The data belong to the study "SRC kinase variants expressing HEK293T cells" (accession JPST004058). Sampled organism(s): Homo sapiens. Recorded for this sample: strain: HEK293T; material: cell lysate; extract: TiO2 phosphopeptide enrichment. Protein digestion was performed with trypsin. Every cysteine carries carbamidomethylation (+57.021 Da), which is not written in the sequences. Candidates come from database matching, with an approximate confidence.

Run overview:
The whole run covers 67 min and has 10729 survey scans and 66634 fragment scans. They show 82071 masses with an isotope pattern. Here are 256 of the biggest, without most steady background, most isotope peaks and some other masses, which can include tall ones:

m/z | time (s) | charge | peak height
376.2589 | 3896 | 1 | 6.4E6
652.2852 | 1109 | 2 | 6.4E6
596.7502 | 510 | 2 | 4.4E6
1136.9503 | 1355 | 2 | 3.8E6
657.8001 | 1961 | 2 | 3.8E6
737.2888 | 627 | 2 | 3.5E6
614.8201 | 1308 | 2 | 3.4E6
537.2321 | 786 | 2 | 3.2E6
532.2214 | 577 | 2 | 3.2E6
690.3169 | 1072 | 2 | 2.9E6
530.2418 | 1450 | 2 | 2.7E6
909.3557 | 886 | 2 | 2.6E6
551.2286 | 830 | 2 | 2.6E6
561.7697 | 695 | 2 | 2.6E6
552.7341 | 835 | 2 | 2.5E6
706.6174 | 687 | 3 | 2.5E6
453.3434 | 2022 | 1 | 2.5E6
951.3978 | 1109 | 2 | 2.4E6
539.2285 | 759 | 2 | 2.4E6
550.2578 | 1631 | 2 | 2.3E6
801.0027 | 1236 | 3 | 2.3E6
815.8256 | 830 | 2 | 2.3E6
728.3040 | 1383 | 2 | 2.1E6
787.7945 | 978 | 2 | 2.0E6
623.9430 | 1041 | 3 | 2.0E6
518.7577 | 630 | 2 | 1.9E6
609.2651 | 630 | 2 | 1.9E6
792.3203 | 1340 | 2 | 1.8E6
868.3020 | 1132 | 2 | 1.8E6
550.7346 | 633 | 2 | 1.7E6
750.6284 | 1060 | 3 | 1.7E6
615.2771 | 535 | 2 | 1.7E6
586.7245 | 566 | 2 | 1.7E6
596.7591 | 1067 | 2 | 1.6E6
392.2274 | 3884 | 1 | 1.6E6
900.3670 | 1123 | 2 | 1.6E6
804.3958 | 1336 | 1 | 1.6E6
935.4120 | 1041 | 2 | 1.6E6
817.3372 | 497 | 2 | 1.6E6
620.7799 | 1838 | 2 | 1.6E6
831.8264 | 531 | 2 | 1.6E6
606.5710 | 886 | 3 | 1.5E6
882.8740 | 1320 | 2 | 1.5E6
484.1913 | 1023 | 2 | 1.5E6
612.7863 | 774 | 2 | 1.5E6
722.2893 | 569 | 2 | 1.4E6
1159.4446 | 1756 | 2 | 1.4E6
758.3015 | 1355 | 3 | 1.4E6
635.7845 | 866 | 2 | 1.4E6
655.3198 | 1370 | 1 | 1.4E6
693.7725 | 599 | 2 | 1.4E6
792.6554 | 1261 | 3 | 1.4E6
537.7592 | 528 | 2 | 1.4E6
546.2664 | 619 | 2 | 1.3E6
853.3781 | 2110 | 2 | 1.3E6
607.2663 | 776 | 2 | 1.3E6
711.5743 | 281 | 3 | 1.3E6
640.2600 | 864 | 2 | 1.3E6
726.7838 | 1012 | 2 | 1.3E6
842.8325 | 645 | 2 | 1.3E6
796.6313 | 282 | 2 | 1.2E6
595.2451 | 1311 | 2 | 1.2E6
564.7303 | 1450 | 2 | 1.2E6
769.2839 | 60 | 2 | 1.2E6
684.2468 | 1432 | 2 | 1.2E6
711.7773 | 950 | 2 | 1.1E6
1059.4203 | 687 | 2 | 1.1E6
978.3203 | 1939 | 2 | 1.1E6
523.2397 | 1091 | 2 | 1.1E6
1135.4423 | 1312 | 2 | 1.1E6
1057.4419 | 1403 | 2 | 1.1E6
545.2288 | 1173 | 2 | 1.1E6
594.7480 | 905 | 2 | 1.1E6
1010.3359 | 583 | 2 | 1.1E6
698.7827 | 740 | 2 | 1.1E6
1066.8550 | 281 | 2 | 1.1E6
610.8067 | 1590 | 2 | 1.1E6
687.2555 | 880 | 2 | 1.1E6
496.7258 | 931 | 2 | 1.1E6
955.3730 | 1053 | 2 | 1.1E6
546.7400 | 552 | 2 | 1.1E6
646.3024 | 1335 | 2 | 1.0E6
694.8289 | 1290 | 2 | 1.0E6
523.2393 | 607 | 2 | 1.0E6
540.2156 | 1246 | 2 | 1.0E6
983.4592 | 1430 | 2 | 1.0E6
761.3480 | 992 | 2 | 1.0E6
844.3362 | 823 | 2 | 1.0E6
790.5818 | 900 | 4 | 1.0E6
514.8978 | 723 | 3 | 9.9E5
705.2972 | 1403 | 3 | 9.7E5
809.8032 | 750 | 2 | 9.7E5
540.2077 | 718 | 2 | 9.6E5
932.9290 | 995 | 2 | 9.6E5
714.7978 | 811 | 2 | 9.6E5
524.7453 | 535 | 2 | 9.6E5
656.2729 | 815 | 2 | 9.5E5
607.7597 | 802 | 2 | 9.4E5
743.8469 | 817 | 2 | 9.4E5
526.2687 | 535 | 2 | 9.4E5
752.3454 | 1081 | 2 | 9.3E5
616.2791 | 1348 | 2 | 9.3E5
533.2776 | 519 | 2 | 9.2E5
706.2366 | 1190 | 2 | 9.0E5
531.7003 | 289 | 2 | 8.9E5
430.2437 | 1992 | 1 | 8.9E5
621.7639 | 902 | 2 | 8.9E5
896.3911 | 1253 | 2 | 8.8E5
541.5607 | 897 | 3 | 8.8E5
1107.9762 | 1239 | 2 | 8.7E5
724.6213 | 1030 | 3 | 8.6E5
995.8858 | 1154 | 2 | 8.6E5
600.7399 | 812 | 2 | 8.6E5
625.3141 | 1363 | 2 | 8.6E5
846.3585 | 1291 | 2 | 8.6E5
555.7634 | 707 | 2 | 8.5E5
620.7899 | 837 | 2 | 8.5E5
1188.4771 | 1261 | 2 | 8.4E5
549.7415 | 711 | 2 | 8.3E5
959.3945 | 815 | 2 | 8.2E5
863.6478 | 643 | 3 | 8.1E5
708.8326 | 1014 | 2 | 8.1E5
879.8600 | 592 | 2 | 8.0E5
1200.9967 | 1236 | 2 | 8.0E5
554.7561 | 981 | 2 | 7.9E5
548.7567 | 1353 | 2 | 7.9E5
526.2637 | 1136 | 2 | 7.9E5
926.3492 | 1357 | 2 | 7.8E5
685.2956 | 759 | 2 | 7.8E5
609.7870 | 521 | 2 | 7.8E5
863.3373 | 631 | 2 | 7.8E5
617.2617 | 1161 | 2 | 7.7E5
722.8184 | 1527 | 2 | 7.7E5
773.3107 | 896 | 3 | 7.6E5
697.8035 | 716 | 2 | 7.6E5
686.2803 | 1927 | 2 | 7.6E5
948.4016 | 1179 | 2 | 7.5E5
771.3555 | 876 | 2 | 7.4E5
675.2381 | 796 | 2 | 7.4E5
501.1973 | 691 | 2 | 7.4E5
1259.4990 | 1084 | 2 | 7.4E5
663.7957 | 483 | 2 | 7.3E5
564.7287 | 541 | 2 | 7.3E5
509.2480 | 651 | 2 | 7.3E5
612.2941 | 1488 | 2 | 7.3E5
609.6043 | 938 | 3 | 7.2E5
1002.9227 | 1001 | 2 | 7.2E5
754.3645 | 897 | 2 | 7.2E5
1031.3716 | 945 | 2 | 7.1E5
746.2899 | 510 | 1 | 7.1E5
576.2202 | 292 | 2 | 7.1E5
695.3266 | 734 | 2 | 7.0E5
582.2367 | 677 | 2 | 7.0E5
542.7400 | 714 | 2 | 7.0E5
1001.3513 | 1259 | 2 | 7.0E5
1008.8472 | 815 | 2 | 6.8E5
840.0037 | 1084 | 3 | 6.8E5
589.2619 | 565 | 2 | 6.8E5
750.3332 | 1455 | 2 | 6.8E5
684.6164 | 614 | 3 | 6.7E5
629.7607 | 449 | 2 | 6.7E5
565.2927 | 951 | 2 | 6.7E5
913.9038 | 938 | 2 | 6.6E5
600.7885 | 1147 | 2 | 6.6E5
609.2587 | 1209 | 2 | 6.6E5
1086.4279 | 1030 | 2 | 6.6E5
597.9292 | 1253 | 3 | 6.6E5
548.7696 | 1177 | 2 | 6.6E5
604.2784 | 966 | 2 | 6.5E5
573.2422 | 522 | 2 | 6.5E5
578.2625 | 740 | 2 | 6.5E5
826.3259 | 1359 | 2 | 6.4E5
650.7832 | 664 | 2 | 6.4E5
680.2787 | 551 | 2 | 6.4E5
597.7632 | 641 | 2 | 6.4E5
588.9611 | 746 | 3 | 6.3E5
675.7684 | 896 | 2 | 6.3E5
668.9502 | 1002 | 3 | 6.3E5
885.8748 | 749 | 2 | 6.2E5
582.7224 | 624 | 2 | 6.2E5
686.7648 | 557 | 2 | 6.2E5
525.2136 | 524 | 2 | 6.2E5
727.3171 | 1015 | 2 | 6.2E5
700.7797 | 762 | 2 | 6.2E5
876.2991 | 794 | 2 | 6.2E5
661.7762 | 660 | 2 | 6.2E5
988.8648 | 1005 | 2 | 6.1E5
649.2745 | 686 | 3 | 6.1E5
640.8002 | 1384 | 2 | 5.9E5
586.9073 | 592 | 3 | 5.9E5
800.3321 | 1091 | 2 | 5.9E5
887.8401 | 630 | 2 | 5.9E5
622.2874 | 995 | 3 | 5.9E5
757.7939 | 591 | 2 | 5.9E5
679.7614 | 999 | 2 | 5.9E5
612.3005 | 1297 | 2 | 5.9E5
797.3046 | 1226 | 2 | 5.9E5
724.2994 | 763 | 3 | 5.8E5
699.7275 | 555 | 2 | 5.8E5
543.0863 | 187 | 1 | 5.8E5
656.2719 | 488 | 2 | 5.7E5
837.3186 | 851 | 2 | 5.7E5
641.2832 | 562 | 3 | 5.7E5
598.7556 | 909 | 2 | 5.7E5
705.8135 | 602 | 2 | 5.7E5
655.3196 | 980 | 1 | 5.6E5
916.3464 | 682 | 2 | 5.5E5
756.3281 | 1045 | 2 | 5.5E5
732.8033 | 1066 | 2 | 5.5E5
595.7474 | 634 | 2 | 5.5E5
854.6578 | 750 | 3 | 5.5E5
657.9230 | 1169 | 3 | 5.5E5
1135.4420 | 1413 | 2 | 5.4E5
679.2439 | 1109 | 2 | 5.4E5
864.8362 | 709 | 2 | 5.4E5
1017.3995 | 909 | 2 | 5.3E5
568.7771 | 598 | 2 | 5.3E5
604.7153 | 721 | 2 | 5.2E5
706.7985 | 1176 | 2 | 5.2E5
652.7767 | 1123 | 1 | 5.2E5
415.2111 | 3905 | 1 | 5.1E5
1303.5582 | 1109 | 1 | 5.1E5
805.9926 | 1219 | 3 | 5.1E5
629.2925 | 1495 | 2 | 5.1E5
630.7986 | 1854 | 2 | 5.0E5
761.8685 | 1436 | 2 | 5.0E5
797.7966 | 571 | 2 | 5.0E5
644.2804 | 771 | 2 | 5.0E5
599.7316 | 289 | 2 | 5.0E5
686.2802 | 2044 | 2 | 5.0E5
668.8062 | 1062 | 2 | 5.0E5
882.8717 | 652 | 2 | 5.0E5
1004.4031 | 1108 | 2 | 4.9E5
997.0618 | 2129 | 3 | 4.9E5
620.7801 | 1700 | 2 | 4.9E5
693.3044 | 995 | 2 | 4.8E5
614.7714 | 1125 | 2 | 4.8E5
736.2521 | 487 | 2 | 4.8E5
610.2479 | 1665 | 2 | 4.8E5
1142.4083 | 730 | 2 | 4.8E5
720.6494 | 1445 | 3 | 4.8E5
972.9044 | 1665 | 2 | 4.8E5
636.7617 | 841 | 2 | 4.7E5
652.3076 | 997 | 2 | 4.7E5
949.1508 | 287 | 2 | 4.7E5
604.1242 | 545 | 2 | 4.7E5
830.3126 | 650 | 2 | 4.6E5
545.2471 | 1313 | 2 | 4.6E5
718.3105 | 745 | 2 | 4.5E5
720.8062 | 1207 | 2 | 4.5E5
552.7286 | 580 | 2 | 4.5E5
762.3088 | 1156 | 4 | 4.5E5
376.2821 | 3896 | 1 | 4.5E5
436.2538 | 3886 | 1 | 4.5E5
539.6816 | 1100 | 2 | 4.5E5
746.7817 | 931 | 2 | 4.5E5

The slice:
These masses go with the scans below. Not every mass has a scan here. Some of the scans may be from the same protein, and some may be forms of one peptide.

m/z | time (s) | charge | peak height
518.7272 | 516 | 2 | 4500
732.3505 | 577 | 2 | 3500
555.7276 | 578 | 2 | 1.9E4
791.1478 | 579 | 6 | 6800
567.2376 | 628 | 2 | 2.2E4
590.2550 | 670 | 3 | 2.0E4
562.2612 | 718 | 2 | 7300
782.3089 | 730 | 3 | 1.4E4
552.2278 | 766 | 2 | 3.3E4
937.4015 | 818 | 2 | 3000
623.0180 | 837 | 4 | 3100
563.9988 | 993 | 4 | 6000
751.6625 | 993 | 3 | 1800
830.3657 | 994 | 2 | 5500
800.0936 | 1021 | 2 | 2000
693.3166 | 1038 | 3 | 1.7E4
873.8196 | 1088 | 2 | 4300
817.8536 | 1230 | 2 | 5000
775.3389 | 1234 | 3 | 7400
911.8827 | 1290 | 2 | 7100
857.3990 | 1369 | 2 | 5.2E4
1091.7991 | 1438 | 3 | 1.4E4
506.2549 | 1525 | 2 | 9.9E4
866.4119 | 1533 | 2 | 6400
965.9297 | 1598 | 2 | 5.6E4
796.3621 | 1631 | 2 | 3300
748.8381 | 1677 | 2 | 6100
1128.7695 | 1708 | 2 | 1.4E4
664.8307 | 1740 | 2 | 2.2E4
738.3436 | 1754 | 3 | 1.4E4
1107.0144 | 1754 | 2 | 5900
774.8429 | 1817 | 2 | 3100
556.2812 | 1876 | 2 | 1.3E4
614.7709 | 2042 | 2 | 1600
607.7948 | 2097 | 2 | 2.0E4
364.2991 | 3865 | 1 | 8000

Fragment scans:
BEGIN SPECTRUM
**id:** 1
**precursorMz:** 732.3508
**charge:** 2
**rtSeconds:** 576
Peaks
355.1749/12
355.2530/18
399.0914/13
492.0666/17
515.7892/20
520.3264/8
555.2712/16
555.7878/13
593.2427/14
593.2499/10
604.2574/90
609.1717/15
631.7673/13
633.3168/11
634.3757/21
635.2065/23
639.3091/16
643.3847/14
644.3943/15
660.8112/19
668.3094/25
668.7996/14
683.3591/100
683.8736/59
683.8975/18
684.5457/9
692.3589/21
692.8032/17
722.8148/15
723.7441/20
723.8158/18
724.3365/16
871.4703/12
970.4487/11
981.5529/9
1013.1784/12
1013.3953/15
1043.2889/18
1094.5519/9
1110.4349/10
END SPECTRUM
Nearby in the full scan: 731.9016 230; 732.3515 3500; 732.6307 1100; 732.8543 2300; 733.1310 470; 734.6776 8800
What it could be:
#1 KKPPS[Phospho]PRPGS[Phospho]PR	99%
Protein: Killer cell lectin-like receptor subfamily G member 2 (KLRG2, A4D1S0)
Marked peaks: 520.3264 is b5-H3PO4; 555.2712 is y10-H3PO4²⁺; 593.2427 is y5; 604.2574 is y10²⁺; 668.3094 is y11²⁺; 683.3591 is parent-H3PO4²⁺; 871.4703 is b7; 1013.3953 is y8; 1094.5519 is b10-H3PO4; 1110.4349 is y9

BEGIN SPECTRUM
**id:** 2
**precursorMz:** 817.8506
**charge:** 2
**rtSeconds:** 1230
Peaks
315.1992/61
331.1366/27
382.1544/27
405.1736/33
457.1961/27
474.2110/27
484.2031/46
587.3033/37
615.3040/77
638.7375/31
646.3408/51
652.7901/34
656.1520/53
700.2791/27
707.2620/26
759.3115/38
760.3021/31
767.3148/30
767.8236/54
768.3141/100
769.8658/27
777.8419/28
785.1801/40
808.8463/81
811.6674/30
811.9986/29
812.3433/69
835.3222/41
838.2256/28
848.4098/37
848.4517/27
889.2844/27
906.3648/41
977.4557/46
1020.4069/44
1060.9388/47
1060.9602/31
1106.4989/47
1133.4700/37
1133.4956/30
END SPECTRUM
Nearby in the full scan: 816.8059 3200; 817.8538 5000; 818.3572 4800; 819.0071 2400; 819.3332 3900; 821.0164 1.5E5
What it could be:
#1 LSDGEINAQESTY[Phospho]K	85%
#2 something else	15%
Protein: Glutamine and serine-rich protein 1 (QSER1, Q2KHR3)
Marked peaks: 484.2031 is b5-H2O; 587.3033 is a6; 615.3040 is b6; 707.2620 is y5; 808.8463 is parent-H2O²⁺; 835.3222 is y6; 906.3648 is y7; 1020.4069 is y8; 1133.4956 is y9

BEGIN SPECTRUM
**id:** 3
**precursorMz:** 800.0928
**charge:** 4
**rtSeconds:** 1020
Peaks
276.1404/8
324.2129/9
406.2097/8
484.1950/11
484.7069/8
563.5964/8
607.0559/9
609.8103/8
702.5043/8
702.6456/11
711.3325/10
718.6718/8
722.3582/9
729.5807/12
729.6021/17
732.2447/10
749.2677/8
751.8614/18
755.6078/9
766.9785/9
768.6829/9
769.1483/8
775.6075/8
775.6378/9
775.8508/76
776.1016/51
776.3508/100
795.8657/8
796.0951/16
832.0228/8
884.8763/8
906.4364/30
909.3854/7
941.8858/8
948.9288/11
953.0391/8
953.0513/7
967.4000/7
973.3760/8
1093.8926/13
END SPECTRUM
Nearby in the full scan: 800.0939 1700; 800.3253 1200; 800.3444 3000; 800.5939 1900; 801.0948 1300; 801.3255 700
What it could be:
#1 DAAS[Phospho]KPSGEGSFSKPGDGGS[Phospho]PSKPSDHEPPK	20%
#2 DAASKPS[Phospho]GEGSFSKPGDGGS[Phospho]PSKPSDHEPPK	15%
#3 DAASKPSGEGS[Phospho]FSKPGDGGS[Phospho]PSKPSDHEPPK	10%
#4 DAASKPSGEGSFS[Phospho]KPGDGGS[Phospho]PSKPSDHEPPK	5%
#5 something else	50%
The doubt is over which residue is modified.
Protein: Insulin receptor substrate 4 (IRS4, O14654), if the peptide is right
Marked peaks for the leading candidate: 609.8103 is y11²⁺; 722.3582 is y6; 775.6075 is parent-H3PO4⁴⁺; 884.8763 is y17²⁺; 906.4364 is y8; 948.9288 is y18²⁺; 953.0513 is b28³⁺

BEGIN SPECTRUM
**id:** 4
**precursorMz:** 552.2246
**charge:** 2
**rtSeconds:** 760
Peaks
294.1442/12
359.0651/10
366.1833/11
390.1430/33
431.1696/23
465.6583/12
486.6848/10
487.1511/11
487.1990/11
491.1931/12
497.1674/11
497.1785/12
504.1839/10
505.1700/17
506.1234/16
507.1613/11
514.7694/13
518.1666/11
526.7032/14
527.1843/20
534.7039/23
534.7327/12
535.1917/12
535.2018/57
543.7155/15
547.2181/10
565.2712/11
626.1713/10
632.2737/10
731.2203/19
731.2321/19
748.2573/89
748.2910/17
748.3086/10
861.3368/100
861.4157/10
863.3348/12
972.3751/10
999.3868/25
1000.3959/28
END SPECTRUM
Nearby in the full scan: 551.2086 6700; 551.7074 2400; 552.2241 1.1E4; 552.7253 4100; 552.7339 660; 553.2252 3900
What it could be:
#1 NQLNEDY[Phospho]K	99%
Protein: Ubiquitin carboxyl-terminal hydrolase 48 (USP48, Q86UV5)
Marked peaks: 359.0651 is DY[Phospho] internal; 390.1430 is y2; 431.1696 is y6²⁺; 486.6848 is y7-NH3²⁺; 505.1700 is y3; 543.7155 is parent-NH3²⁺; 731.2321 is y5-NH3; 748.2573 is y5; 861.3368 is y6; 972.3751 is y7-NH3

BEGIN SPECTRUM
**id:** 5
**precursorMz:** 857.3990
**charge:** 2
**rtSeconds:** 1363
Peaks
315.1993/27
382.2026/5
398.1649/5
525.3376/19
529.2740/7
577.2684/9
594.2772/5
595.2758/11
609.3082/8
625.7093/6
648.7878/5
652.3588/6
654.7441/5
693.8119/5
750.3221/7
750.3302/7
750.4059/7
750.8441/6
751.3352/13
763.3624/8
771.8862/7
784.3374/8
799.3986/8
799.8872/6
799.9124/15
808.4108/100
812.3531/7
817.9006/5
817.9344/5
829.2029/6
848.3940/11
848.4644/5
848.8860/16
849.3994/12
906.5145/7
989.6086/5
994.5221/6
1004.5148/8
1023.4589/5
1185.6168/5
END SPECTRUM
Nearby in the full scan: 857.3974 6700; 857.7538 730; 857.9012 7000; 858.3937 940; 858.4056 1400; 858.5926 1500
What it could be:
#1 TLNAET[Phospho]PKSS[Phospho]PLPAK	65%
#2 TLNAET[Phospho]PKS[Phospho]SPLPAK	15%
#3 something else	20%
The doubt is over which residue is modified.
Protein: 7SK snRNA methylphosphate capping enzyme (MEPCE, Q7L2J0), if the peptide is right
Marked peaks for the leading candidate: 315.1993 is y3; 382.2026 is b4-H2O; 525.3376 is y5; 648.7878 is y11-H2O²⁺; 750.3302 is y13²⁺; 784.3374 is b14²⁺; 808.4108 is parent-H3PO4²⁺; 848.3940 is parent-H2O²⁺; 848.8860 is parent-NH3²⁺; 1004.5148 is y9

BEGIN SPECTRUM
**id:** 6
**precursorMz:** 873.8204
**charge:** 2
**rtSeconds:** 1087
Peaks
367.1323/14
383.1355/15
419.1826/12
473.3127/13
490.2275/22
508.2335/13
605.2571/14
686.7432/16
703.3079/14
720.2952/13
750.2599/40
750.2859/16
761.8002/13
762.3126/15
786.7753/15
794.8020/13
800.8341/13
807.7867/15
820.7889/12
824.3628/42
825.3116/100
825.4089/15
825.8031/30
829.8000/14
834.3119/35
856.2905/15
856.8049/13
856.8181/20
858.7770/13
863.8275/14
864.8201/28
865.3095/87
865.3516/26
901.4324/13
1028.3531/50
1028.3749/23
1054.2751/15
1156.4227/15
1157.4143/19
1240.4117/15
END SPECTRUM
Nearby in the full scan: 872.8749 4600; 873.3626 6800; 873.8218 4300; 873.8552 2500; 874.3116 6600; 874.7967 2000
What it could be:
#1 ASESSEQDYY[Phospho]SNMR	85%
#2 something else	15%
Protein: RNA-binding protein 45 (RBM45, Q8IUH3)
Marked peaks: 686.7432 is y10²⁺; 750.2599 is y5; 829.8000 is y13-NH3²⁺; 834.3119 is b8; 864.8201 is parent-H2O²⁺; 865.3095 is parent-NH3²⁺; 1028.3531 is y7; 1156.4227 is y8; 1240.4117 is b10

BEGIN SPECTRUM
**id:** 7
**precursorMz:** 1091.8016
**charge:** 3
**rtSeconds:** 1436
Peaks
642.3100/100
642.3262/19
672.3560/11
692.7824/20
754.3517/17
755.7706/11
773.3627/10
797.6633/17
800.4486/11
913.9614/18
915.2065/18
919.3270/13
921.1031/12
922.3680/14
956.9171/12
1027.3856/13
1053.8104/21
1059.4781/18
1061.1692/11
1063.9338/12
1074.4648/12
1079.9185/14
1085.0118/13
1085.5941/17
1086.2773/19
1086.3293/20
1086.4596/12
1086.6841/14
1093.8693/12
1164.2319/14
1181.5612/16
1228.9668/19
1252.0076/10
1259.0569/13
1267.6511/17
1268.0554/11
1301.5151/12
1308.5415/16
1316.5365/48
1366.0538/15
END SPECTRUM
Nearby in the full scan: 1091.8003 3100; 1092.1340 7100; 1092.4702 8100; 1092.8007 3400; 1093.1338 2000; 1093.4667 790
What it could be:
#1 ITETGAVKPTGECSGEQSPDTNY[Phospho]EPPGEDK	40%
#2 ITETGAVKPTGECSGEQS[Phospho]PDTNYEPPGEDK	10%
#3 something else	50%
The doubt is over which residue is modified.
Protein: Centromere protein F (CENPF, P49454), if the peptide is right
Marked peaks for the leading candidate: 642.3100 is y6; 672.3560 is b7; 800.4486 is b8; 1228.9668 is y22-NH3²⁺; 1252.0076 is b23²⁺; 1301.5151 is y23²⁺; 1316.5365 is b24²⁺

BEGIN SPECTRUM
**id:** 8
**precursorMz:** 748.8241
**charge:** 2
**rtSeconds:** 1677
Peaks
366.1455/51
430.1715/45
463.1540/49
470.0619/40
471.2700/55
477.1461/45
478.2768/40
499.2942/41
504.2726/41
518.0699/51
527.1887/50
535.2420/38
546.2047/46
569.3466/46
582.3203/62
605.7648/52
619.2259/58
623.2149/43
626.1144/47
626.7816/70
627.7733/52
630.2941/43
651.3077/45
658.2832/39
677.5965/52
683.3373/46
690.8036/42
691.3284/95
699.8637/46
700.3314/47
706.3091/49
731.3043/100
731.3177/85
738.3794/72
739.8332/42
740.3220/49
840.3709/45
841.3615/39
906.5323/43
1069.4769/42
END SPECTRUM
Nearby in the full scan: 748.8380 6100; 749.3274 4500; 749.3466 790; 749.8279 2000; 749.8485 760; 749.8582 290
What it could be:
#1 QGTQY[Phospho]TFSSIER	50%
#2 QGT[Phospho]QYTFSSIER	35%
#3 QGTQYT[Phospho]FSSIER	5%
The doubt is over which residue is modified.
Protein: FACT complex subunit SSRP1 (SSRP1, Q08945)
Marked peaks for the leading candidate: 504.2726 is y4; 605.7648 is y9²⁺; 738.3794 is y6; 739.8332 is parent-H2O²⁺; 740.3220 is parent-NH3²⁺

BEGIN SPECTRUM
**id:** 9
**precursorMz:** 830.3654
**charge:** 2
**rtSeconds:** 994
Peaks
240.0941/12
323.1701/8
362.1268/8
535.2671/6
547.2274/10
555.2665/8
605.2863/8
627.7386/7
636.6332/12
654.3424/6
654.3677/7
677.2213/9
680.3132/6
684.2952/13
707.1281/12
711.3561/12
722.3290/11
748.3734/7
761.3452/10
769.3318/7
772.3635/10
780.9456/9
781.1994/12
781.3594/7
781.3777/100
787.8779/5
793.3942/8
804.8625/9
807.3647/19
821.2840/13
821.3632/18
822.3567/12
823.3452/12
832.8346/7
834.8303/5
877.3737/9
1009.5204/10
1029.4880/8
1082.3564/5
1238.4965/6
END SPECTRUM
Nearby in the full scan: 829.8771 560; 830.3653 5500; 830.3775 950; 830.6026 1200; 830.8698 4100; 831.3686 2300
What it could be:
#1 GQGRSS[Phospho]VDLEESSTK	50%
#2 GQGRS[Phospho]SVDLEESSTK	35%
The doubt is over which residue is modified.
Protein: Biorientation of chromosomes in cell division protein 1-like 1 (BOD1L1, Q8NFC6)
Marked peaks for the leading candidate: 555.2665 is b6-H3PO4; 654.3424 is b7-H3PO4; 680.3132 is y6; 781.3777 is parent-H3PO4²⁺; 793.3942 is y7; 821.3632 is parent-H2O²⁺; 1238.4965 is b11

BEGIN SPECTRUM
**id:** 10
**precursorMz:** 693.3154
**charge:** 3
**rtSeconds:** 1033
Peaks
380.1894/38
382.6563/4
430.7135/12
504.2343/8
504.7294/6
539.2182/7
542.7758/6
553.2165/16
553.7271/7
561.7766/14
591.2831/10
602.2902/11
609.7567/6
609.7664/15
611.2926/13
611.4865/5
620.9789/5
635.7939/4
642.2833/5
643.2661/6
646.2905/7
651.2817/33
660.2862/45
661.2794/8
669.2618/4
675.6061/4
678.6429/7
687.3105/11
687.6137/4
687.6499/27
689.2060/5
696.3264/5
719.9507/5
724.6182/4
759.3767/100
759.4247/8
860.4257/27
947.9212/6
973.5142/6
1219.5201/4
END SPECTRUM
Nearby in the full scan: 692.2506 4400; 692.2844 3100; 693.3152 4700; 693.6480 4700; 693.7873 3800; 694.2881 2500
What it could be:
#1 S[Phospho]PPREGSQGELTPANSQSR	55%
#2 SPPREGS[Phospho]QGELTPANSQSR	5%
#3 something else	40%
The doubt is over which residue is modified.
Protein: COP9 signalosome complex subunit 1 (GPS1, Q13098), if the peptide is right
Marked peaks for the leading candidate: 380.1894 is y7²⁺; 430.7135 is y8²⁺; 504.2343 is b10-H3PO4²⁺; 542.7758 is y10-H2O²⁺; 553.2165 is b10²⁺; 591.2831 is y5; 609.7567 is b11²⁺; 611.2926 is b12-H3PO4²⁺; 635.7939 is y12-NH3²⁺; 651.2817 is b12-H2O²⁺; 660.2862 is b12²⁺; 687.3105 is parent-H2O³⁺; 687.6499 is parent-NH3³⁺; 759.3767 is y7; 860.4257 is y8; 973.5142 is y9

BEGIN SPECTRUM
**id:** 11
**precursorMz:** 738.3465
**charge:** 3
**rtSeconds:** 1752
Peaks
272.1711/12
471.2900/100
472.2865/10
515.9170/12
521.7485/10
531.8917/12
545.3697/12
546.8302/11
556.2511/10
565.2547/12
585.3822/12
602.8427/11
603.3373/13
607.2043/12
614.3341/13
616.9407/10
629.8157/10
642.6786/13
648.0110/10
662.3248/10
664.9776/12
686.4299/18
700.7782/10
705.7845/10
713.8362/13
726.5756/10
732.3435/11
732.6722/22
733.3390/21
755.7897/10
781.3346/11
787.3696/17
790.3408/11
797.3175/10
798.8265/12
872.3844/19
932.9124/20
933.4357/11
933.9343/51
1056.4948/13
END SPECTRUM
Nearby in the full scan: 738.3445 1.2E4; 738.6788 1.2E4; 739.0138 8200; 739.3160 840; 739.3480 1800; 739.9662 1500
What it could be:
#1 GYKPPDEGPSEY[Phospho]QTIPLNK	85%
#2 something else	15%
Protein: COP9 signalosome complex subunit 5 (COPS5, Q92905)
Marked peaks: 471.2900 is y4; 664.9776 is y17³⁺; 700.7782 is b12²⁺; 713.8362 is y12²⁺; 732.3435 is parent-H2O³⁺; 732.6722 is parent-NH3³⁺; 755.7897 is b13-H2O²⁺; 787.3696 is b7; 932.9124 is y16²⁺; 1056.4948 is y8

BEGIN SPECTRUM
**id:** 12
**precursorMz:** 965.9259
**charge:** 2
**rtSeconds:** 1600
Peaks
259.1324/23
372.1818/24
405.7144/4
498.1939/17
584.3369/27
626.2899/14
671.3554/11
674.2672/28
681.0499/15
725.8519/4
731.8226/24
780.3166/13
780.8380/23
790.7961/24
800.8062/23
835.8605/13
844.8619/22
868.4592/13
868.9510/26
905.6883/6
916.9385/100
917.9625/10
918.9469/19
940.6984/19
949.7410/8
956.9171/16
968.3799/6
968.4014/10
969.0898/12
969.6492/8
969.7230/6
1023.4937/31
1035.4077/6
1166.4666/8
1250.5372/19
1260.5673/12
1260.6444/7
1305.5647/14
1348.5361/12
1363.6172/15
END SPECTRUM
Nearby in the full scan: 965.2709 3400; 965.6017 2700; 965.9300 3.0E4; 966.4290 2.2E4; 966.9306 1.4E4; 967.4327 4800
What it could be:
#1 IEEVLSPEGS[Phospho]PSKSPS[Phospho]K	40%
#2 IEEVLSPEGS[Phospho]PSKS[Phospho]PSK	20%
#3 IEEVLSPEGSPS[Phospho]KSPS[Phospho]K	10%
#4 IEEVLSPEGSPS[Phospho]KS[Phospho]PSK	5%
#5 something else	25%
The doubt is over which residue is modified.
Protein: Gamma-adducin (ADD3, Q9UEY8), if the peptide is right
Marked peaks for the leading candidate: 372.1818 is b3; 498.1939 is y4; 584.3369 is b5; 626.2899 is y5; 671.3554 is b6; 674.2672 is y12²⁺; 835.8605 is y15-H2O²⁺; 844.8619 is y15²⁺; 916.9385 is parent-H3PO4²⁺; 956.9171 is parent-H2O²⁺; 1023.4937 is b10-H3PO4; 1305.5647 is b12

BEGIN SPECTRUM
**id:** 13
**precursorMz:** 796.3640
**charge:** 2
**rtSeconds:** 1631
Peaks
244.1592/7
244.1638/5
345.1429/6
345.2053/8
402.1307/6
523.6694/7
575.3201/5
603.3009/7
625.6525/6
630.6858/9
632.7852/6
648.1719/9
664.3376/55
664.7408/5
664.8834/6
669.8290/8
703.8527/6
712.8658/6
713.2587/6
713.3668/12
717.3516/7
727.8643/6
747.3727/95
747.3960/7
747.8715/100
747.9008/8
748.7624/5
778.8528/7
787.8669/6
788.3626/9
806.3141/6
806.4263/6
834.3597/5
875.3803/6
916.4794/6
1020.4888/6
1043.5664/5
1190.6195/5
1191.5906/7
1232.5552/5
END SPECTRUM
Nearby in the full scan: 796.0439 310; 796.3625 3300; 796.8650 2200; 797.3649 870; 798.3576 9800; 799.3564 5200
What it could be:
#1 S[Phospho]PHFQVVNEETPK	99%
Protein: Rab GTPase-activating protein 1 (RABGAP1, Q9Y3P9)
Marked peaks: 244.1638 is y2; 603.3009 is y5; 664.3376 is y11²⁺; 703.8527 is y12-H2O²⁺; 712.8658 is y12²⁺; 717.3516 is y6; 747.3727 is parent-H3PO4²⁺; 747.8715 is parent-H3PO4²⁺ isotope; 875.3803 is b7; 1020.4888 is b9-H3PO4; 1190.6195 is y10

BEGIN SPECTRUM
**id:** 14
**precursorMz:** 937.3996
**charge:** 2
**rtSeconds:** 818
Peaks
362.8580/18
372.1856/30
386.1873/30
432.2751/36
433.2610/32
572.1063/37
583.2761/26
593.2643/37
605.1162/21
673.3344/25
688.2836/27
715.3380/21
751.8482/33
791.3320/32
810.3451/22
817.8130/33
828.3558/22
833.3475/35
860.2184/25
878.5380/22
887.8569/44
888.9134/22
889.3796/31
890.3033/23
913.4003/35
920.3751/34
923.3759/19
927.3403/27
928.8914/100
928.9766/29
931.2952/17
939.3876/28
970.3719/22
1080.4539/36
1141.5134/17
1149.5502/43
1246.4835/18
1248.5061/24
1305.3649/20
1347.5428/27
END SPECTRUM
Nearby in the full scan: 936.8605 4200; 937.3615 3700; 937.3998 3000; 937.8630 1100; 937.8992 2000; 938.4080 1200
What it could be:
#1 QQQAATSESSQSEAS[Phospho]VR	30%
#2 QQQAATSESSQS[Phospho]EASVR	20%
#3 QQQAATSESS[Phospho]QSEASVR	5%
#4 QQQAATSES[Phospho]SQSEASVR	5%
#5 something else	40%
The doubt is over which residue is modified.
Protein: E3 ubiquitin-protein ligase HUWE1 (HUWE1, Q7Z6Z7), if the peptide is right
Marked peaks for the leading candidate: 715.3380 is b7; 913.4003 is b9-H2O; 928.8914 is parent-NH3²⁺; 1246.4835 is y11; 1347.5428 is y12

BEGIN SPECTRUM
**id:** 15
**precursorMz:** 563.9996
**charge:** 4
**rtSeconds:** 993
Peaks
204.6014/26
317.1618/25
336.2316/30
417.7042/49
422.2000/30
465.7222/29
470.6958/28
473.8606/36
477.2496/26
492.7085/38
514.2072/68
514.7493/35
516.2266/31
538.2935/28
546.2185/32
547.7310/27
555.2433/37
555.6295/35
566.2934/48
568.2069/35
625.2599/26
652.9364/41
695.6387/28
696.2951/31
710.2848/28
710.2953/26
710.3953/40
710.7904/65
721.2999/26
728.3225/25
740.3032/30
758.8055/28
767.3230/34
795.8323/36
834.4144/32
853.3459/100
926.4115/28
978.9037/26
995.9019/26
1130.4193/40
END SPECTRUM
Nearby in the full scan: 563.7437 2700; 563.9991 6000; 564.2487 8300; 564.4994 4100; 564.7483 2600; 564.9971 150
What it could be:
#1 APKPDGPGGGPGGSHMGGNYGDDR	90%
Protein: RNA-binding protein FUS (FUS, P35637)
Marked peaks: 417.7042 is b10²⁺; 473.8606 is y14³⁺; 514.7493 is b13-NH3²⁺; 566.2934 is b6; 625.2599 is y5; 652.9364 is y21³⁺; 695.6387 is y22³⁺; 710.2848 is y14²⁺; 721.2999 is y6-H2O; 758.8055 is y16-NH3²⁺; 767.3230 is y16²⁺; 795.8323 is y17²⁺; 834.4144 is b10; 853.3459 is y8; 978.9037 is y21²⁺

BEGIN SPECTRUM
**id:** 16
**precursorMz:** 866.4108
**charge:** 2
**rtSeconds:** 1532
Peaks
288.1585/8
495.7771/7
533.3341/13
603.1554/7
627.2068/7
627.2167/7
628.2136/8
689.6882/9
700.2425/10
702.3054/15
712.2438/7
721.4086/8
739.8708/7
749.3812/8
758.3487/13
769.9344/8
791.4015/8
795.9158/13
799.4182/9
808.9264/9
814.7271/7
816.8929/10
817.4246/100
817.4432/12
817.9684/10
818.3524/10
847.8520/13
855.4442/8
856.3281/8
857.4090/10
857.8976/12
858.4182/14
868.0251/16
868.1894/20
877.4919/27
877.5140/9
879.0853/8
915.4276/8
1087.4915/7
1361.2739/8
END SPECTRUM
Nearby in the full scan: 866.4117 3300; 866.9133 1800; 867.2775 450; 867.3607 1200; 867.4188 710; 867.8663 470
What it could be:
#1 T[Phospho]PHNPLDSSAPLM[Oxidation]KK	30%
#2 something else	70%
Protein: Selenocysteine insertion sequence-binding protein 2 (SECISBP2, Q96T21), if the peptide is right
Marked peaks: 627.2167 is b5; 817.4246 is parent-H3PO4²⁺; 857.4090 is parent-H2O²⁺; 857.8976 is parent-NH3²⁺; 877.4919 is y8

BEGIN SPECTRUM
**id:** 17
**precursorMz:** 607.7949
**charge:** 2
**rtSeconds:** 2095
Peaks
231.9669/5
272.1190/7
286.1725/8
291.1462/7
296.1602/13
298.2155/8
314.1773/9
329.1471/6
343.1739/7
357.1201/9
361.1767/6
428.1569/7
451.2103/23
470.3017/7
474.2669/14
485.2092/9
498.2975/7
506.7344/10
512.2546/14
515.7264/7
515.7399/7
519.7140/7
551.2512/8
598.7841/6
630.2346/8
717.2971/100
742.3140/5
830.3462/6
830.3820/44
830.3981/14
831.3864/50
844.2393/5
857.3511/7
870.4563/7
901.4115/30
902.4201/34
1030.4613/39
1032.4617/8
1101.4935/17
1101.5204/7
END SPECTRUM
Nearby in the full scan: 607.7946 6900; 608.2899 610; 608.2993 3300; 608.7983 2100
What it could be:
#1 LAEALY[Phospho]IADR	99%
Protein: SNW domain-containing protein 1 (SNW1, Q13573)
Marked peaks: 286.1725 is a3; 296.1602 is b3-H2O; 343.1739 is y3-H2O; 357.1201 is LY[Phospho] internal; 361.1767 is y3; 428.1569 is ALY[Phospho] internal; 451.2103 is y7²⁺; 474.2669 is y4; 498.2975 is b5; 506.7344 is y8-H2O²⁺; 515.7399 is y8²⁺; 551.2512 is y9²⁺; 598.7841 is parent-H2O²⁺; 717.2971 is y5; 830.3820 is y6; 901.4115 is y7; 902.4201 is y7 isotope; 1030.4613 is y8; 1101.4935 is y9

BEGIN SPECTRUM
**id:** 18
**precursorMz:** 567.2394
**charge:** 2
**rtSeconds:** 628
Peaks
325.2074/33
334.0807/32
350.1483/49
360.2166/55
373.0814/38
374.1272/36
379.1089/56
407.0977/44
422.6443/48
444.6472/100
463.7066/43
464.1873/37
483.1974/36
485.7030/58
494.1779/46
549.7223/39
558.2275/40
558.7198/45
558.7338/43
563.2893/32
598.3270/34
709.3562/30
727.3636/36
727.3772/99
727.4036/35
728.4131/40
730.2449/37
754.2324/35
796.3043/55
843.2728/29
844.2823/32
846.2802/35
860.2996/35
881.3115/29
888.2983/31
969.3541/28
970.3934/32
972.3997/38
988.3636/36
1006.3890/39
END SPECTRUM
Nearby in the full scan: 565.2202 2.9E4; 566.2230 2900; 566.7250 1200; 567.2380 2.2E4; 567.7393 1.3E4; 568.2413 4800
What it could be:
#1 YY[Phospho]ETHNVK	99%
Protein: Nucleolar GTP-binding protein 2 (GNL2, Q13823)
Marked peaks: 360.2166 is y3; 379.1089 is a2; 407.0977 is b2; 444.6472 is b6²⁺; 485.7030 is y7²⁺; 494.1779 is b7²⁺; 558.2275 is parent-H2O²⁺; 558.7198 is parent-NH3²⁺; 558.7338 is parent-H2O²⁺ isotope; 598.3270 is y5; 709.3562 is y6-H2O; 727.3772 is y6; 888.2983 is b6; 969.3541 is b7-H2O; 970.3934 is y7

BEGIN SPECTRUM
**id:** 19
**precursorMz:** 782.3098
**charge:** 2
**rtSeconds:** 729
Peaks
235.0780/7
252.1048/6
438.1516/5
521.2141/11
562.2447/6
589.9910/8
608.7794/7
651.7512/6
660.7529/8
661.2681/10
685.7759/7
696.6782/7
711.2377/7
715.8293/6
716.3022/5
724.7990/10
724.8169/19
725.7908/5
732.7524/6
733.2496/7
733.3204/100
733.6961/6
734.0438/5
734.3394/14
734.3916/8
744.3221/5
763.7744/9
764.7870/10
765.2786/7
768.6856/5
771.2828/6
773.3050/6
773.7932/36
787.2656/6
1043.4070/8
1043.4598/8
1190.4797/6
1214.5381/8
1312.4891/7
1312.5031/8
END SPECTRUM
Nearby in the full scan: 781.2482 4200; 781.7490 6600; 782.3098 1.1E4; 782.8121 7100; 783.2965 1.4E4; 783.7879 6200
What it could be:
#1 NHGPDSGIGS[Phospho]DNGEK	60%
#2 NHGPDS[Phospho]GIGSDNGEK	25%
The doubt is over which residue is modified.
Protein: Leucine-rich repeat and calponin homology domain-containing protein 2 (LRCH2, Q5VUJ6)
Marked peaks for the leading candidate: 235.0780 is b2-NH3; 252.1048 is b2; 521.2141 is b5; 562.2447 is y5; 711.2377 is y6-H2O; 733.3204 is parent-H3PO4²⁺; 773.3050 is parent-H2O²⁺; 773.7932 is parent-NH3²⁺; 1043.4070 is y10; 1190.4797 is b13-H3PO4; 1214.5381 is y13-H3PO4; 1312.5031 is y13

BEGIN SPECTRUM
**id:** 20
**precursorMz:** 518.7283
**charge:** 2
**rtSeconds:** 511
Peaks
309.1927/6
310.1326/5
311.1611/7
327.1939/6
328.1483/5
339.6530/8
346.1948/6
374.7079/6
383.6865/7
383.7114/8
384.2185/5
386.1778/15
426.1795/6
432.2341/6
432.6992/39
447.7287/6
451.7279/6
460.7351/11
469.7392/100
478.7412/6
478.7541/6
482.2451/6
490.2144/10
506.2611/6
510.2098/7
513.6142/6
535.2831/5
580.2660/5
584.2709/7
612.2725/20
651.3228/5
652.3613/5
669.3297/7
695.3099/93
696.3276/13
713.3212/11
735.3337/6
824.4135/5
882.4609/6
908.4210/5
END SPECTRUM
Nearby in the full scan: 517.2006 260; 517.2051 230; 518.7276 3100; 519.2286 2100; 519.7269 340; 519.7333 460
What it could be:
#1 GDGRPET[Phospho]PK	99%
Protein: Nipped-B-like protein (NIPBL, Q6KC79)
Marked peaks: 383.7114 is y7-H3PO4²⁺; 386.1778 is b4; 432.6992 is y7²⁺; 469.7392 is parent-H3PO4²⁺; 490.2144 is y8²⁺; 510.2098 is parent-NH3²⁺; 612.2725 is b6; 695.3099 is b7-H3PO4

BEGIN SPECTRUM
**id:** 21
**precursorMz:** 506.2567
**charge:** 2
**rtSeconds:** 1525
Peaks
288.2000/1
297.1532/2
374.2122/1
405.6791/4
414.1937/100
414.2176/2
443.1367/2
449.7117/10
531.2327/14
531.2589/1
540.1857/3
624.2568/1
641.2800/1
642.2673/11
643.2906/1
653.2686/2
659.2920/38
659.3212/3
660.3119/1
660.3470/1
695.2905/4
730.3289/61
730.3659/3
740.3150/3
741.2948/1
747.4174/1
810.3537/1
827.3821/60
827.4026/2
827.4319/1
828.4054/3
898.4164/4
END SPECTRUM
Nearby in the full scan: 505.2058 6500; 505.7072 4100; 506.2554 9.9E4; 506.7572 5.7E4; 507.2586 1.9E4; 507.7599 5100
What it could be:
#1 LAPAQY[Phospho]IR	99%
Protein: SNW domain-containing protein 1 (SNW1, Q13573)
Marked peaks: 288.2000 is y2; 297.1532 is PAQ internal; 405.6791 is y6-NH3²⁺; 414.1937 is y6²⁺; 449.7117 is y7²⁺; 531.2327 is y3; 540.1857 is PAQY[Phospho] internal; 641.2800 is y4-H2O; 642.2673 is y4-NH3; 653.2686 is PAQY[Phospho]I internal; 659.2920 is y4; 730.3289 is y5; 810.3537 is y6-NH3; 827.3821 is y6; 898.4164 is y7

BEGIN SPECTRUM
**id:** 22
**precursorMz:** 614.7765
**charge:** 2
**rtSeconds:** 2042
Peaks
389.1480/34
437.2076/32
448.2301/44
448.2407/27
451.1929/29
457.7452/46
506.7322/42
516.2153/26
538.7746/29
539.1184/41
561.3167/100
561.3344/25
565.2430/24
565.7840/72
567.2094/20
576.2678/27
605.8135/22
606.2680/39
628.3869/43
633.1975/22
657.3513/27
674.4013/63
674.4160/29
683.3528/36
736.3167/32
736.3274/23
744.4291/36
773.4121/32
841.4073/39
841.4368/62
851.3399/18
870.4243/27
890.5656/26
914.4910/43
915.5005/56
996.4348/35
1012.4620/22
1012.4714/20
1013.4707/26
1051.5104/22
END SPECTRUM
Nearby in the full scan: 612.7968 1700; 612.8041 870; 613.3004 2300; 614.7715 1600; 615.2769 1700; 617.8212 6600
What it could be:
#1 SEGNS[Phospho]LICLR	99%
Protein: WD repeat and coiled-coil-containing protein (WDCP, Q9H6R7)
Marked peaks: 448.2301 is y3; 457.7452 is y8-H3PO4²⁺; 506.7322 is y8²⁺; 561.3167 is y4; 565.7840 is parent-H3PO4²⁺; 606.2680 is parent-NH3²⁺; 674.4013 is y5; 841.4073 is y6; 914.4910 is y8-H3PO4; 1012.4620 is y8; 1013.4707 is y8 isotope

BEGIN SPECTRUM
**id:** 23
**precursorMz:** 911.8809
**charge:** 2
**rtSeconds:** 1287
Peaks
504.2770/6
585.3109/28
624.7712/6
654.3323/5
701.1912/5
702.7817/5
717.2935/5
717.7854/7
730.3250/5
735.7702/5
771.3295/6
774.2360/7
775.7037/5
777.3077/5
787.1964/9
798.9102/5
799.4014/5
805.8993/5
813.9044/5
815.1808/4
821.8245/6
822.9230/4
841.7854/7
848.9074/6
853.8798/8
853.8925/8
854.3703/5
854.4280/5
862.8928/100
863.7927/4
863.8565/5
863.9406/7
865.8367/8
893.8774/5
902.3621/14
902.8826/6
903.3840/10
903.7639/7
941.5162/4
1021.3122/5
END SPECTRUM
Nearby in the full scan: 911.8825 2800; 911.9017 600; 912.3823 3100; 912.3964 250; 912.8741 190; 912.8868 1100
What it could be:
#1 FLESPS[Phospho]RSSS[Phospho]PANQR	25%
#2 FLES[Phospho]PSRSSS[Phospho]PANQR	20%
#3 FLESPSRSS[Phospho]S[Phospho]PANQR	15%
#4 FLESPSRS[Phospho]SS[Phospho]PANQR	15%
#5 something else	25%
The doubt is over which residue is modified.
Protein: YEATS domain-containing protein 2 (YEATS2, Q9ULM3), if the peptide is right
Marked peaks for the leading candidate: 585.3109 is y5; 624.7712 is y11-H3PO4²⁺; 654.3323 is y6-H3PO4; 717.2935 is y12²⁺; 799.4014 is b7-H3PO4; 862.8928 is parent-H3PO4²⁺; 902.8826 is parent-H2O²⁺; 903.3840 is parent-NH3²⁺

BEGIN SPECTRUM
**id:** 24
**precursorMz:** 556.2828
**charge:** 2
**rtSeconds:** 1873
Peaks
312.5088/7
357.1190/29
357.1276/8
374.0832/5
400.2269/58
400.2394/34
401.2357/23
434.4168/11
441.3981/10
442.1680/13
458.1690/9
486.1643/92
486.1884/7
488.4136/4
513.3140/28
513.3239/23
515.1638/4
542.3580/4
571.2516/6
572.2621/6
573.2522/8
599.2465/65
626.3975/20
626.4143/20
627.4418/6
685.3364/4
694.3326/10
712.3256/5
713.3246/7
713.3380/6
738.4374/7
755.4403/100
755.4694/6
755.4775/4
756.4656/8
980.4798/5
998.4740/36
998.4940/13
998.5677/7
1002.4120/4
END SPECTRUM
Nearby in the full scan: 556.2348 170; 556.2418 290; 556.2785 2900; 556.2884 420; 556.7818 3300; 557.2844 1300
What it could be:
#1 IY[Phospho]EILPQR	99%
Protein: CXXC-type zinc finger protein 1 (CXXC1, Q9P0U4)
Marked peaks: 357.1190 is b2; 400.2269 is y3; 458.1690 is a3; 486.1643 is b3; 513.3140 is y4; 571.2516 is a4; 599.2465 is b4; 626.3975 is y5; 694.3326 is b5-H2O; 712.3256 is b5; 755.4403 is y6; 998.4740 is y7

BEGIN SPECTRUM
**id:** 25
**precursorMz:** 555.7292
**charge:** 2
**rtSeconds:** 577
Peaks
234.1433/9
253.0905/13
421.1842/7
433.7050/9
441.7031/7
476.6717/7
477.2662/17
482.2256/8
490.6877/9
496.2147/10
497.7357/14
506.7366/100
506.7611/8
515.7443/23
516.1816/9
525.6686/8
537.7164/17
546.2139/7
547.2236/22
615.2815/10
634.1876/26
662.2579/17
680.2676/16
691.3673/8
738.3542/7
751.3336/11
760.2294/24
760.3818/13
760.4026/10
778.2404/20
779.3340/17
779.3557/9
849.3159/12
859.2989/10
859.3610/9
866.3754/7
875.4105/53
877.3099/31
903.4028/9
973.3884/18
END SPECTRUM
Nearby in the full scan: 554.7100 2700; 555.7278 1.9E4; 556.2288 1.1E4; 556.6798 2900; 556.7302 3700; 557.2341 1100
What it could be:
#1 HDS[Phospho]VDSGVSK	99%
Protein: Vasculin-like protein 1 (GPBP1L1, Q9HC44)
Marked peaks: 234.1433 is y2; 253.0905 is b2; 421.1842 is b4-H3PO4; 477.2662 is y5; 506.7366 is parent-H3PO4²⁺; 634.1876 is b5; 680.2676 is b7-H3PO4; 691.3673 is y7; 760.2294 is b7-H2O; 760.3818 is y8-H3PO4; 778.2404 is b7; 779.3340 is b8-H3PO4; 849.3159 is a8; 859.2989 is b8-H2O; 875.4105 is y9-H3PO4; 877.3099 is b8; 973.3884 is y9

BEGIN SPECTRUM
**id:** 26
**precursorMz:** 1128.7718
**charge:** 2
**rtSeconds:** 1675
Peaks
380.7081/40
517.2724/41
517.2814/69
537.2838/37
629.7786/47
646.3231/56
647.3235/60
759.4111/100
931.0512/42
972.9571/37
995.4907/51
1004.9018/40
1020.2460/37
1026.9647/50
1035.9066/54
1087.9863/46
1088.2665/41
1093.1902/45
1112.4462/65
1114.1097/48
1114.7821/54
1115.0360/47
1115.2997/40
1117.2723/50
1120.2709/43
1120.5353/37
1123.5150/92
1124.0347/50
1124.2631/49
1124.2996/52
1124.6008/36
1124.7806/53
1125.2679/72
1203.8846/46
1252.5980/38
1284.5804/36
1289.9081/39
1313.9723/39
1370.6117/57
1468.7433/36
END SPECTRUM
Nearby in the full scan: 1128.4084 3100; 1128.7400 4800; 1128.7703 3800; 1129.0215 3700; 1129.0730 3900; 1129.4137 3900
What it could be: not identified

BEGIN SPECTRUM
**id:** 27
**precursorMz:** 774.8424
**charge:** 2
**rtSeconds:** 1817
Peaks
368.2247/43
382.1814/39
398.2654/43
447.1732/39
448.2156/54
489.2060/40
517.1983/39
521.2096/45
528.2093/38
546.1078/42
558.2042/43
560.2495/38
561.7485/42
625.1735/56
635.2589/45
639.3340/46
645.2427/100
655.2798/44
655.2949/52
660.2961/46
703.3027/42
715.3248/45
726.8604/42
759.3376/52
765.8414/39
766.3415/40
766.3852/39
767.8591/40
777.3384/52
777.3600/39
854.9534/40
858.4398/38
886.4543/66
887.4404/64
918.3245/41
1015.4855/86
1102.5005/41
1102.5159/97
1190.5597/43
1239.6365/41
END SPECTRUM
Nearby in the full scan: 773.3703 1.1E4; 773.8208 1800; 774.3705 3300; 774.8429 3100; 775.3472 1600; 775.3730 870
What it could be:
#1 TEESSELGNY[Phospho]VIK	90%
Protein: YEATS domain-containing protein 2 (YEATS2, Q9ULM3)
Marked peaks: 447.1732 is b4; 645.2427 is b6-H2O; 715.3248 is y12-H2O²⁺; 765.8414 is parent-H2O²⁺; 766.3415 is parent-NH3²⁺; 886.4543 is y7; 1015.4855 is y8; 1102.5159 is y9

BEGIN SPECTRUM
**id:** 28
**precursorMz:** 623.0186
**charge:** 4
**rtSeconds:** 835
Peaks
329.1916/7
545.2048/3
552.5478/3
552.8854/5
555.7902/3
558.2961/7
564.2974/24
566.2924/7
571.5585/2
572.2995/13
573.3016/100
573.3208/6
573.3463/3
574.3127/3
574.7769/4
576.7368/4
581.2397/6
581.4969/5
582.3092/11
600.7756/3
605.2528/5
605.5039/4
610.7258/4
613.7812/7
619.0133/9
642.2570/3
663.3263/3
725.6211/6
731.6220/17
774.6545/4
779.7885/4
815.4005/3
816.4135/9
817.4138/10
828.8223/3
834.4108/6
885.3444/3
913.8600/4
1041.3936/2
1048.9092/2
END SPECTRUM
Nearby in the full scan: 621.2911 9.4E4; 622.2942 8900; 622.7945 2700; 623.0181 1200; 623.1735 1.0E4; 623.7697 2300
Against scan 15, the neutral mass is about 236.08 Da heavier. Recurring here: that scan's b6 and b10. Moved by the same mass, divided by the ion's charge: scan 15's y14³⁺ to 552.5478 (y15³⁺ here), y16²⁺ to 885.3444 (y17²⁺ here), y17²⁺ to 913.8600 (y18²⁺ here), y21³⁺ to 731.6220 (y22³⁺ here).
What it could be:
#1 APKPDGPGGGPGGSHMGGNY[Phospho]GDDRR	90%
Protein: RNA-binding protein FUS (FUS, P35637)
Marked peaks: 545.2048 is y9²⁺; 552.5478 is y15³⁺; 552.8854 is y15³⁺ isotope; 566.2924 is b6; 571.5585 is y16³⁺; 605.2528 is y24⁴⁺; 605.5039 is y24⁴⁺ isotope; 610.7258 is y10²⁺; 731.6220 is y22³⁺; 779.7885 is y14²⁺; 816.4135 is b10-H2O; 834.4108 is b10; 885.3444 is y17²⁺; 913.8600 is y18²⁺

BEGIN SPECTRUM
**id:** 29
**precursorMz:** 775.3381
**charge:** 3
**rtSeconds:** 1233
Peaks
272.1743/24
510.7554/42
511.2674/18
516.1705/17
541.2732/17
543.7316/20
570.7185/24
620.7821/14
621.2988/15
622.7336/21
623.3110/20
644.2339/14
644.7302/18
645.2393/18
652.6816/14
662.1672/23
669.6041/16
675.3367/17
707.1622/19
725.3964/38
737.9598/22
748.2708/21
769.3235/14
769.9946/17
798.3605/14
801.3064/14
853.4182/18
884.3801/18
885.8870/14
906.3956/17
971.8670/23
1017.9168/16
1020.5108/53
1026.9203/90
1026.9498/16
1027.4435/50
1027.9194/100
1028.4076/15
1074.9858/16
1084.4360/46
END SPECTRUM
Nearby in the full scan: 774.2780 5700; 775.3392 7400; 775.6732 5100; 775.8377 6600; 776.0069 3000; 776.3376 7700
What it could be:
#1 VRKPEDPEECPEEVY[Phospho]DPR	90%
Protein: PSME3-interacting protein (PSME3IP1, Q9GZU8)
Marked peaks: 272.1743 is y2; 620.7821 is b10²⁺; 622.7336 is y9²⁺; 725.3964 is b6; 769.3235 is parent-H2O³⁺; 798.3605 is b13²⁺; 1017.9168 is b16-H2O²⁺; 1026.9203 is b16²⁺; 1084.4360 is y8

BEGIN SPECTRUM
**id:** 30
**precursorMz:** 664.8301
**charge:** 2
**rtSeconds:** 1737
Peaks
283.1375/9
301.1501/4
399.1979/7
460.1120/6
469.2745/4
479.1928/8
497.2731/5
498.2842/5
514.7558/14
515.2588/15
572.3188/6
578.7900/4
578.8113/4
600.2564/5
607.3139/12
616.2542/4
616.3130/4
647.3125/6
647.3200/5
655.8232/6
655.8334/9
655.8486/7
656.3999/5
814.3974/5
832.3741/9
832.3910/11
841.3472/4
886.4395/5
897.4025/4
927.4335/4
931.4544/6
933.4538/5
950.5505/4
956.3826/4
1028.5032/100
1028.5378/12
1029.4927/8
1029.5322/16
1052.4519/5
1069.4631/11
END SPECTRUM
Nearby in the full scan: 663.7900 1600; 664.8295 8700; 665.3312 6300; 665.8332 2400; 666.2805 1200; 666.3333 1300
What it could be:
#1 DGKPVSEY[Phospho]IIK	99%
Protein: Biorientation of chromosomes in cell division protein 1-like 1 (BOD1L1, Q8NFC6)
Marked peaks: 283.1375 is b3-H2O; 301.1501 is b3; 460.1120 is SEY[Phospho] internal; 469.2745 is a5; 497.2731 is b5; 514.7558 is y8²⁺; 515.2588 is y8²⁺ isotope; 578.8113 is y9²⁺; 607.3139 is y10²⁺; 616.3130 is y4; 655.8232 is parent-H2O²⁺; 832.3910 is y6; 931.4544 is y7; 956.3826 is b8; 1028.5032 is y8; 1052.4519 is b9-NH3; 1069.4631 is b9

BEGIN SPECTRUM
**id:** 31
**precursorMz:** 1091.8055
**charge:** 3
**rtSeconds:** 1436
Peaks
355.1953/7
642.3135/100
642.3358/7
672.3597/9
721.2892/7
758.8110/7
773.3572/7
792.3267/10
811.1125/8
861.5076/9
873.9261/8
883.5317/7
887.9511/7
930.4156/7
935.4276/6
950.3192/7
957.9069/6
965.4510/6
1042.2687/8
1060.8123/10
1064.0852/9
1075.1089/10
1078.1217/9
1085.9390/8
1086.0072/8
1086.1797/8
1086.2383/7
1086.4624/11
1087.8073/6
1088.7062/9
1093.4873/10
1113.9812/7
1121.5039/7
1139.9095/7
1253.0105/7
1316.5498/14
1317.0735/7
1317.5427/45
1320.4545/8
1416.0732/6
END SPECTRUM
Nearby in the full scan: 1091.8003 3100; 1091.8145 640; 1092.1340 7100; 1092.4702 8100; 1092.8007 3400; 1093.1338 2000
What it could be:
#1 ITETGAVKPTGECSGEQSPDTNY[Phospho]EPPGEDK	40%
#2 ITETGAVKPTGECSGEQS[Phospho]PDTNYEPPGEDK	10%
#3 ITETGAVKPTGECSGEQSPDT[Phospho]NYEPPGEDK	10%
#4 something else	40%
The doubt is over which residue is modified.
Protein: Centromere protein F (CENPF, P49454), if the peptide is right
Marked peaks for the leading candidate: 642.3135 is y6; 672.3597 is b7; 721.2892 is y12²⁺; 965.4510 is b19²⁺; 1121.5039 is b22-H2O²⁺; 1316.5498 is b24²⁺

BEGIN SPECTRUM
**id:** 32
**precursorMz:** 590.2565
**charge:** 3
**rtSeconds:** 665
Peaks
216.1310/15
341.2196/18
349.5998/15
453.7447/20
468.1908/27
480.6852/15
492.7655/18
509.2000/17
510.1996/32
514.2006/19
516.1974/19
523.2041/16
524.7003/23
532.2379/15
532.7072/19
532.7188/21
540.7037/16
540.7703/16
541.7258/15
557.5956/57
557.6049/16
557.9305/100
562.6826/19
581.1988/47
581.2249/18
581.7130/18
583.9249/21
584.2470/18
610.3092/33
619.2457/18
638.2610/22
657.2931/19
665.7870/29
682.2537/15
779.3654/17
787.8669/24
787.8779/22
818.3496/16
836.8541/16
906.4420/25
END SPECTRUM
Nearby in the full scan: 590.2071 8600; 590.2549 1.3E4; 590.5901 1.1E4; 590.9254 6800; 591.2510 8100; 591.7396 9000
What it could be: not identified

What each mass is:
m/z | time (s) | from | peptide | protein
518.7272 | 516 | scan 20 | GDGRPET[Phospho]PK | NIPBL
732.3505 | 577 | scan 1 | KKPPS[Phospho]PRPGS[Phospho]PR | KLRG2
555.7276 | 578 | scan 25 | HDS[Phospho]VDSGVSK | GPBP1L1
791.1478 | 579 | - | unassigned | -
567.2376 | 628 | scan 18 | YY[Phospho]ETHNVK | GNL2
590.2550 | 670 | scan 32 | unassigned | -
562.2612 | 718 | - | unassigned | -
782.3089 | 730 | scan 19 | NHGPDSGIGS[Phospho]DNGEK (site uncertain) | LRCH2
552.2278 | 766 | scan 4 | NQLNEDY[Phospho]K | USP48
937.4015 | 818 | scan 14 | QQQAATSESSQSEAS[Phospho]VR (only a guess) | HUWE1, if the peptide is right
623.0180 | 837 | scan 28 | APKPDGPGGGPGGSHMGGNY[Phospho]GDDRR | FUS
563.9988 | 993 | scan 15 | APKPDGPGGGPGGSHMGGNYGDDR | FUS
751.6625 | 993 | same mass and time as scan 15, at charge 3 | APKPDGPGGGPGGSHMGGNYGDDR | FUS
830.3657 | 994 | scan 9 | GQGRSS[Phospho]VDLEESSTK (site uncertain) | BOD1L1
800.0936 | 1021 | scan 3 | DAAS[Phospho]KPSGEGSFSKPGDGGS[Phospho]PSKPSDHEPPK (only a guess) | IRS4, if the peptide is right
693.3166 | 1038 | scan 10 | S[Phospho]PPREGSQGELTPANSQSR (uncertain) | GPS1, if the peptide is right
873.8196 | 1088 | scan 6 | ASESSEQDYY[Phospho]SNMR | RBM45
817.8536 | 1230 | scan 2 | LSDGEINAQESTY[Phospho]K | QSER1
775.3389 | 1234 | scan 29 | VRKPEDPEECPEEVY[Phospho]DPR | PSME3IP1
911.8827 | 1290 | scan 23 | FLESPS[Phospho]RSSS[Phospho]PANQR (only a guess) | YEATS2, if the peptide is right
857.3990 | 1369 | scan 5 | TLNAET[Phospho]PKSS[Phospho]PLPAK (uncertain) | MEPCE, if the peptide is right
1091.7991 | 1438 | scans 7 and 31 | ITETGAVKPTGECSGEQSPDTNY[Phospho]EPPGEDK (only a guess) | CENPF, if the peptide is right
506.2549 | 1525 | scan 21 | LAPAQY[Phospho]IR | SNW1
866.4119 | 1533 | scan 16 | T[Phospho]PHNPLDSSAPLM[Oxidation]KK (only a guess) | SECISBP2, if the peptide is right
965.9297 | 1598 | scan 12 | IEEVLSPEGS[Phospho]PSKSPS[Phospho]K (only a guess) | ADD3, if the peptide is right
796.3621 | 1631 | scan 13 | S[Phospho]PHFQVVNEETPK | RABGAP1
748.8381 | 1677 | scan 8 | QGTQY[Phospho]TFSSIER (site uncertain) | SSRP1
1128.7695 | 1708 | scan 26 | unassigned | -
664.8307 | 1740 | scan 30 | DGKPVSEY[Phospho]IIK | BOD1L1
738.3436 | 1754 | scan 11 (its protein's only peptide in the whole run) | GYKPPDEGPSEY[Phospho]QTIPLNK | COPS5 (rests on one peptide)
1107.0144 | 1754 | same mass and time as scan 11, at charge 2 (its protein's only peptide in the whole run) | GYKPPDEGPSEY[Phospho]QTIPLNK | COPS5 (rests on one peptide)
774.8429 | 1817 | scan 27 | TEESSELGNY[Phospho]VIK | YEATS2
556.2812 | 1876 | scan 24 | IY[Phospho]EILPQR | CXXC1
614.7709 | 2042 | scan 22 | SEGNS[Phospho]LICLR | WDCP
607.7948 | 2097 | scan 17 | LAEALY[Phospho]IADR | SNW1
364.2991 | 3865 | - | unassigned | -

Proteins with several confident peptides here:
- Scans 9 and 30: 2 peptides of Biorientation of chromosomes in cell division protein 1-like 1 (BOD1L1, Q8NFC6). These scans cover residues 533-547 and 805-815 of its 3051 residues.
- Scans 15 and 28: 2 peptides of RNA-binding protein FUS (FUS, P35637). These scans cover residues 449-473 of its 526 residues.
- Scans 17 and 21: 2 peptides of SNW domain-containing protein 1 (SNW1, Q13573). These scans cover residues 171-178 and 287-296 of its 536 residues.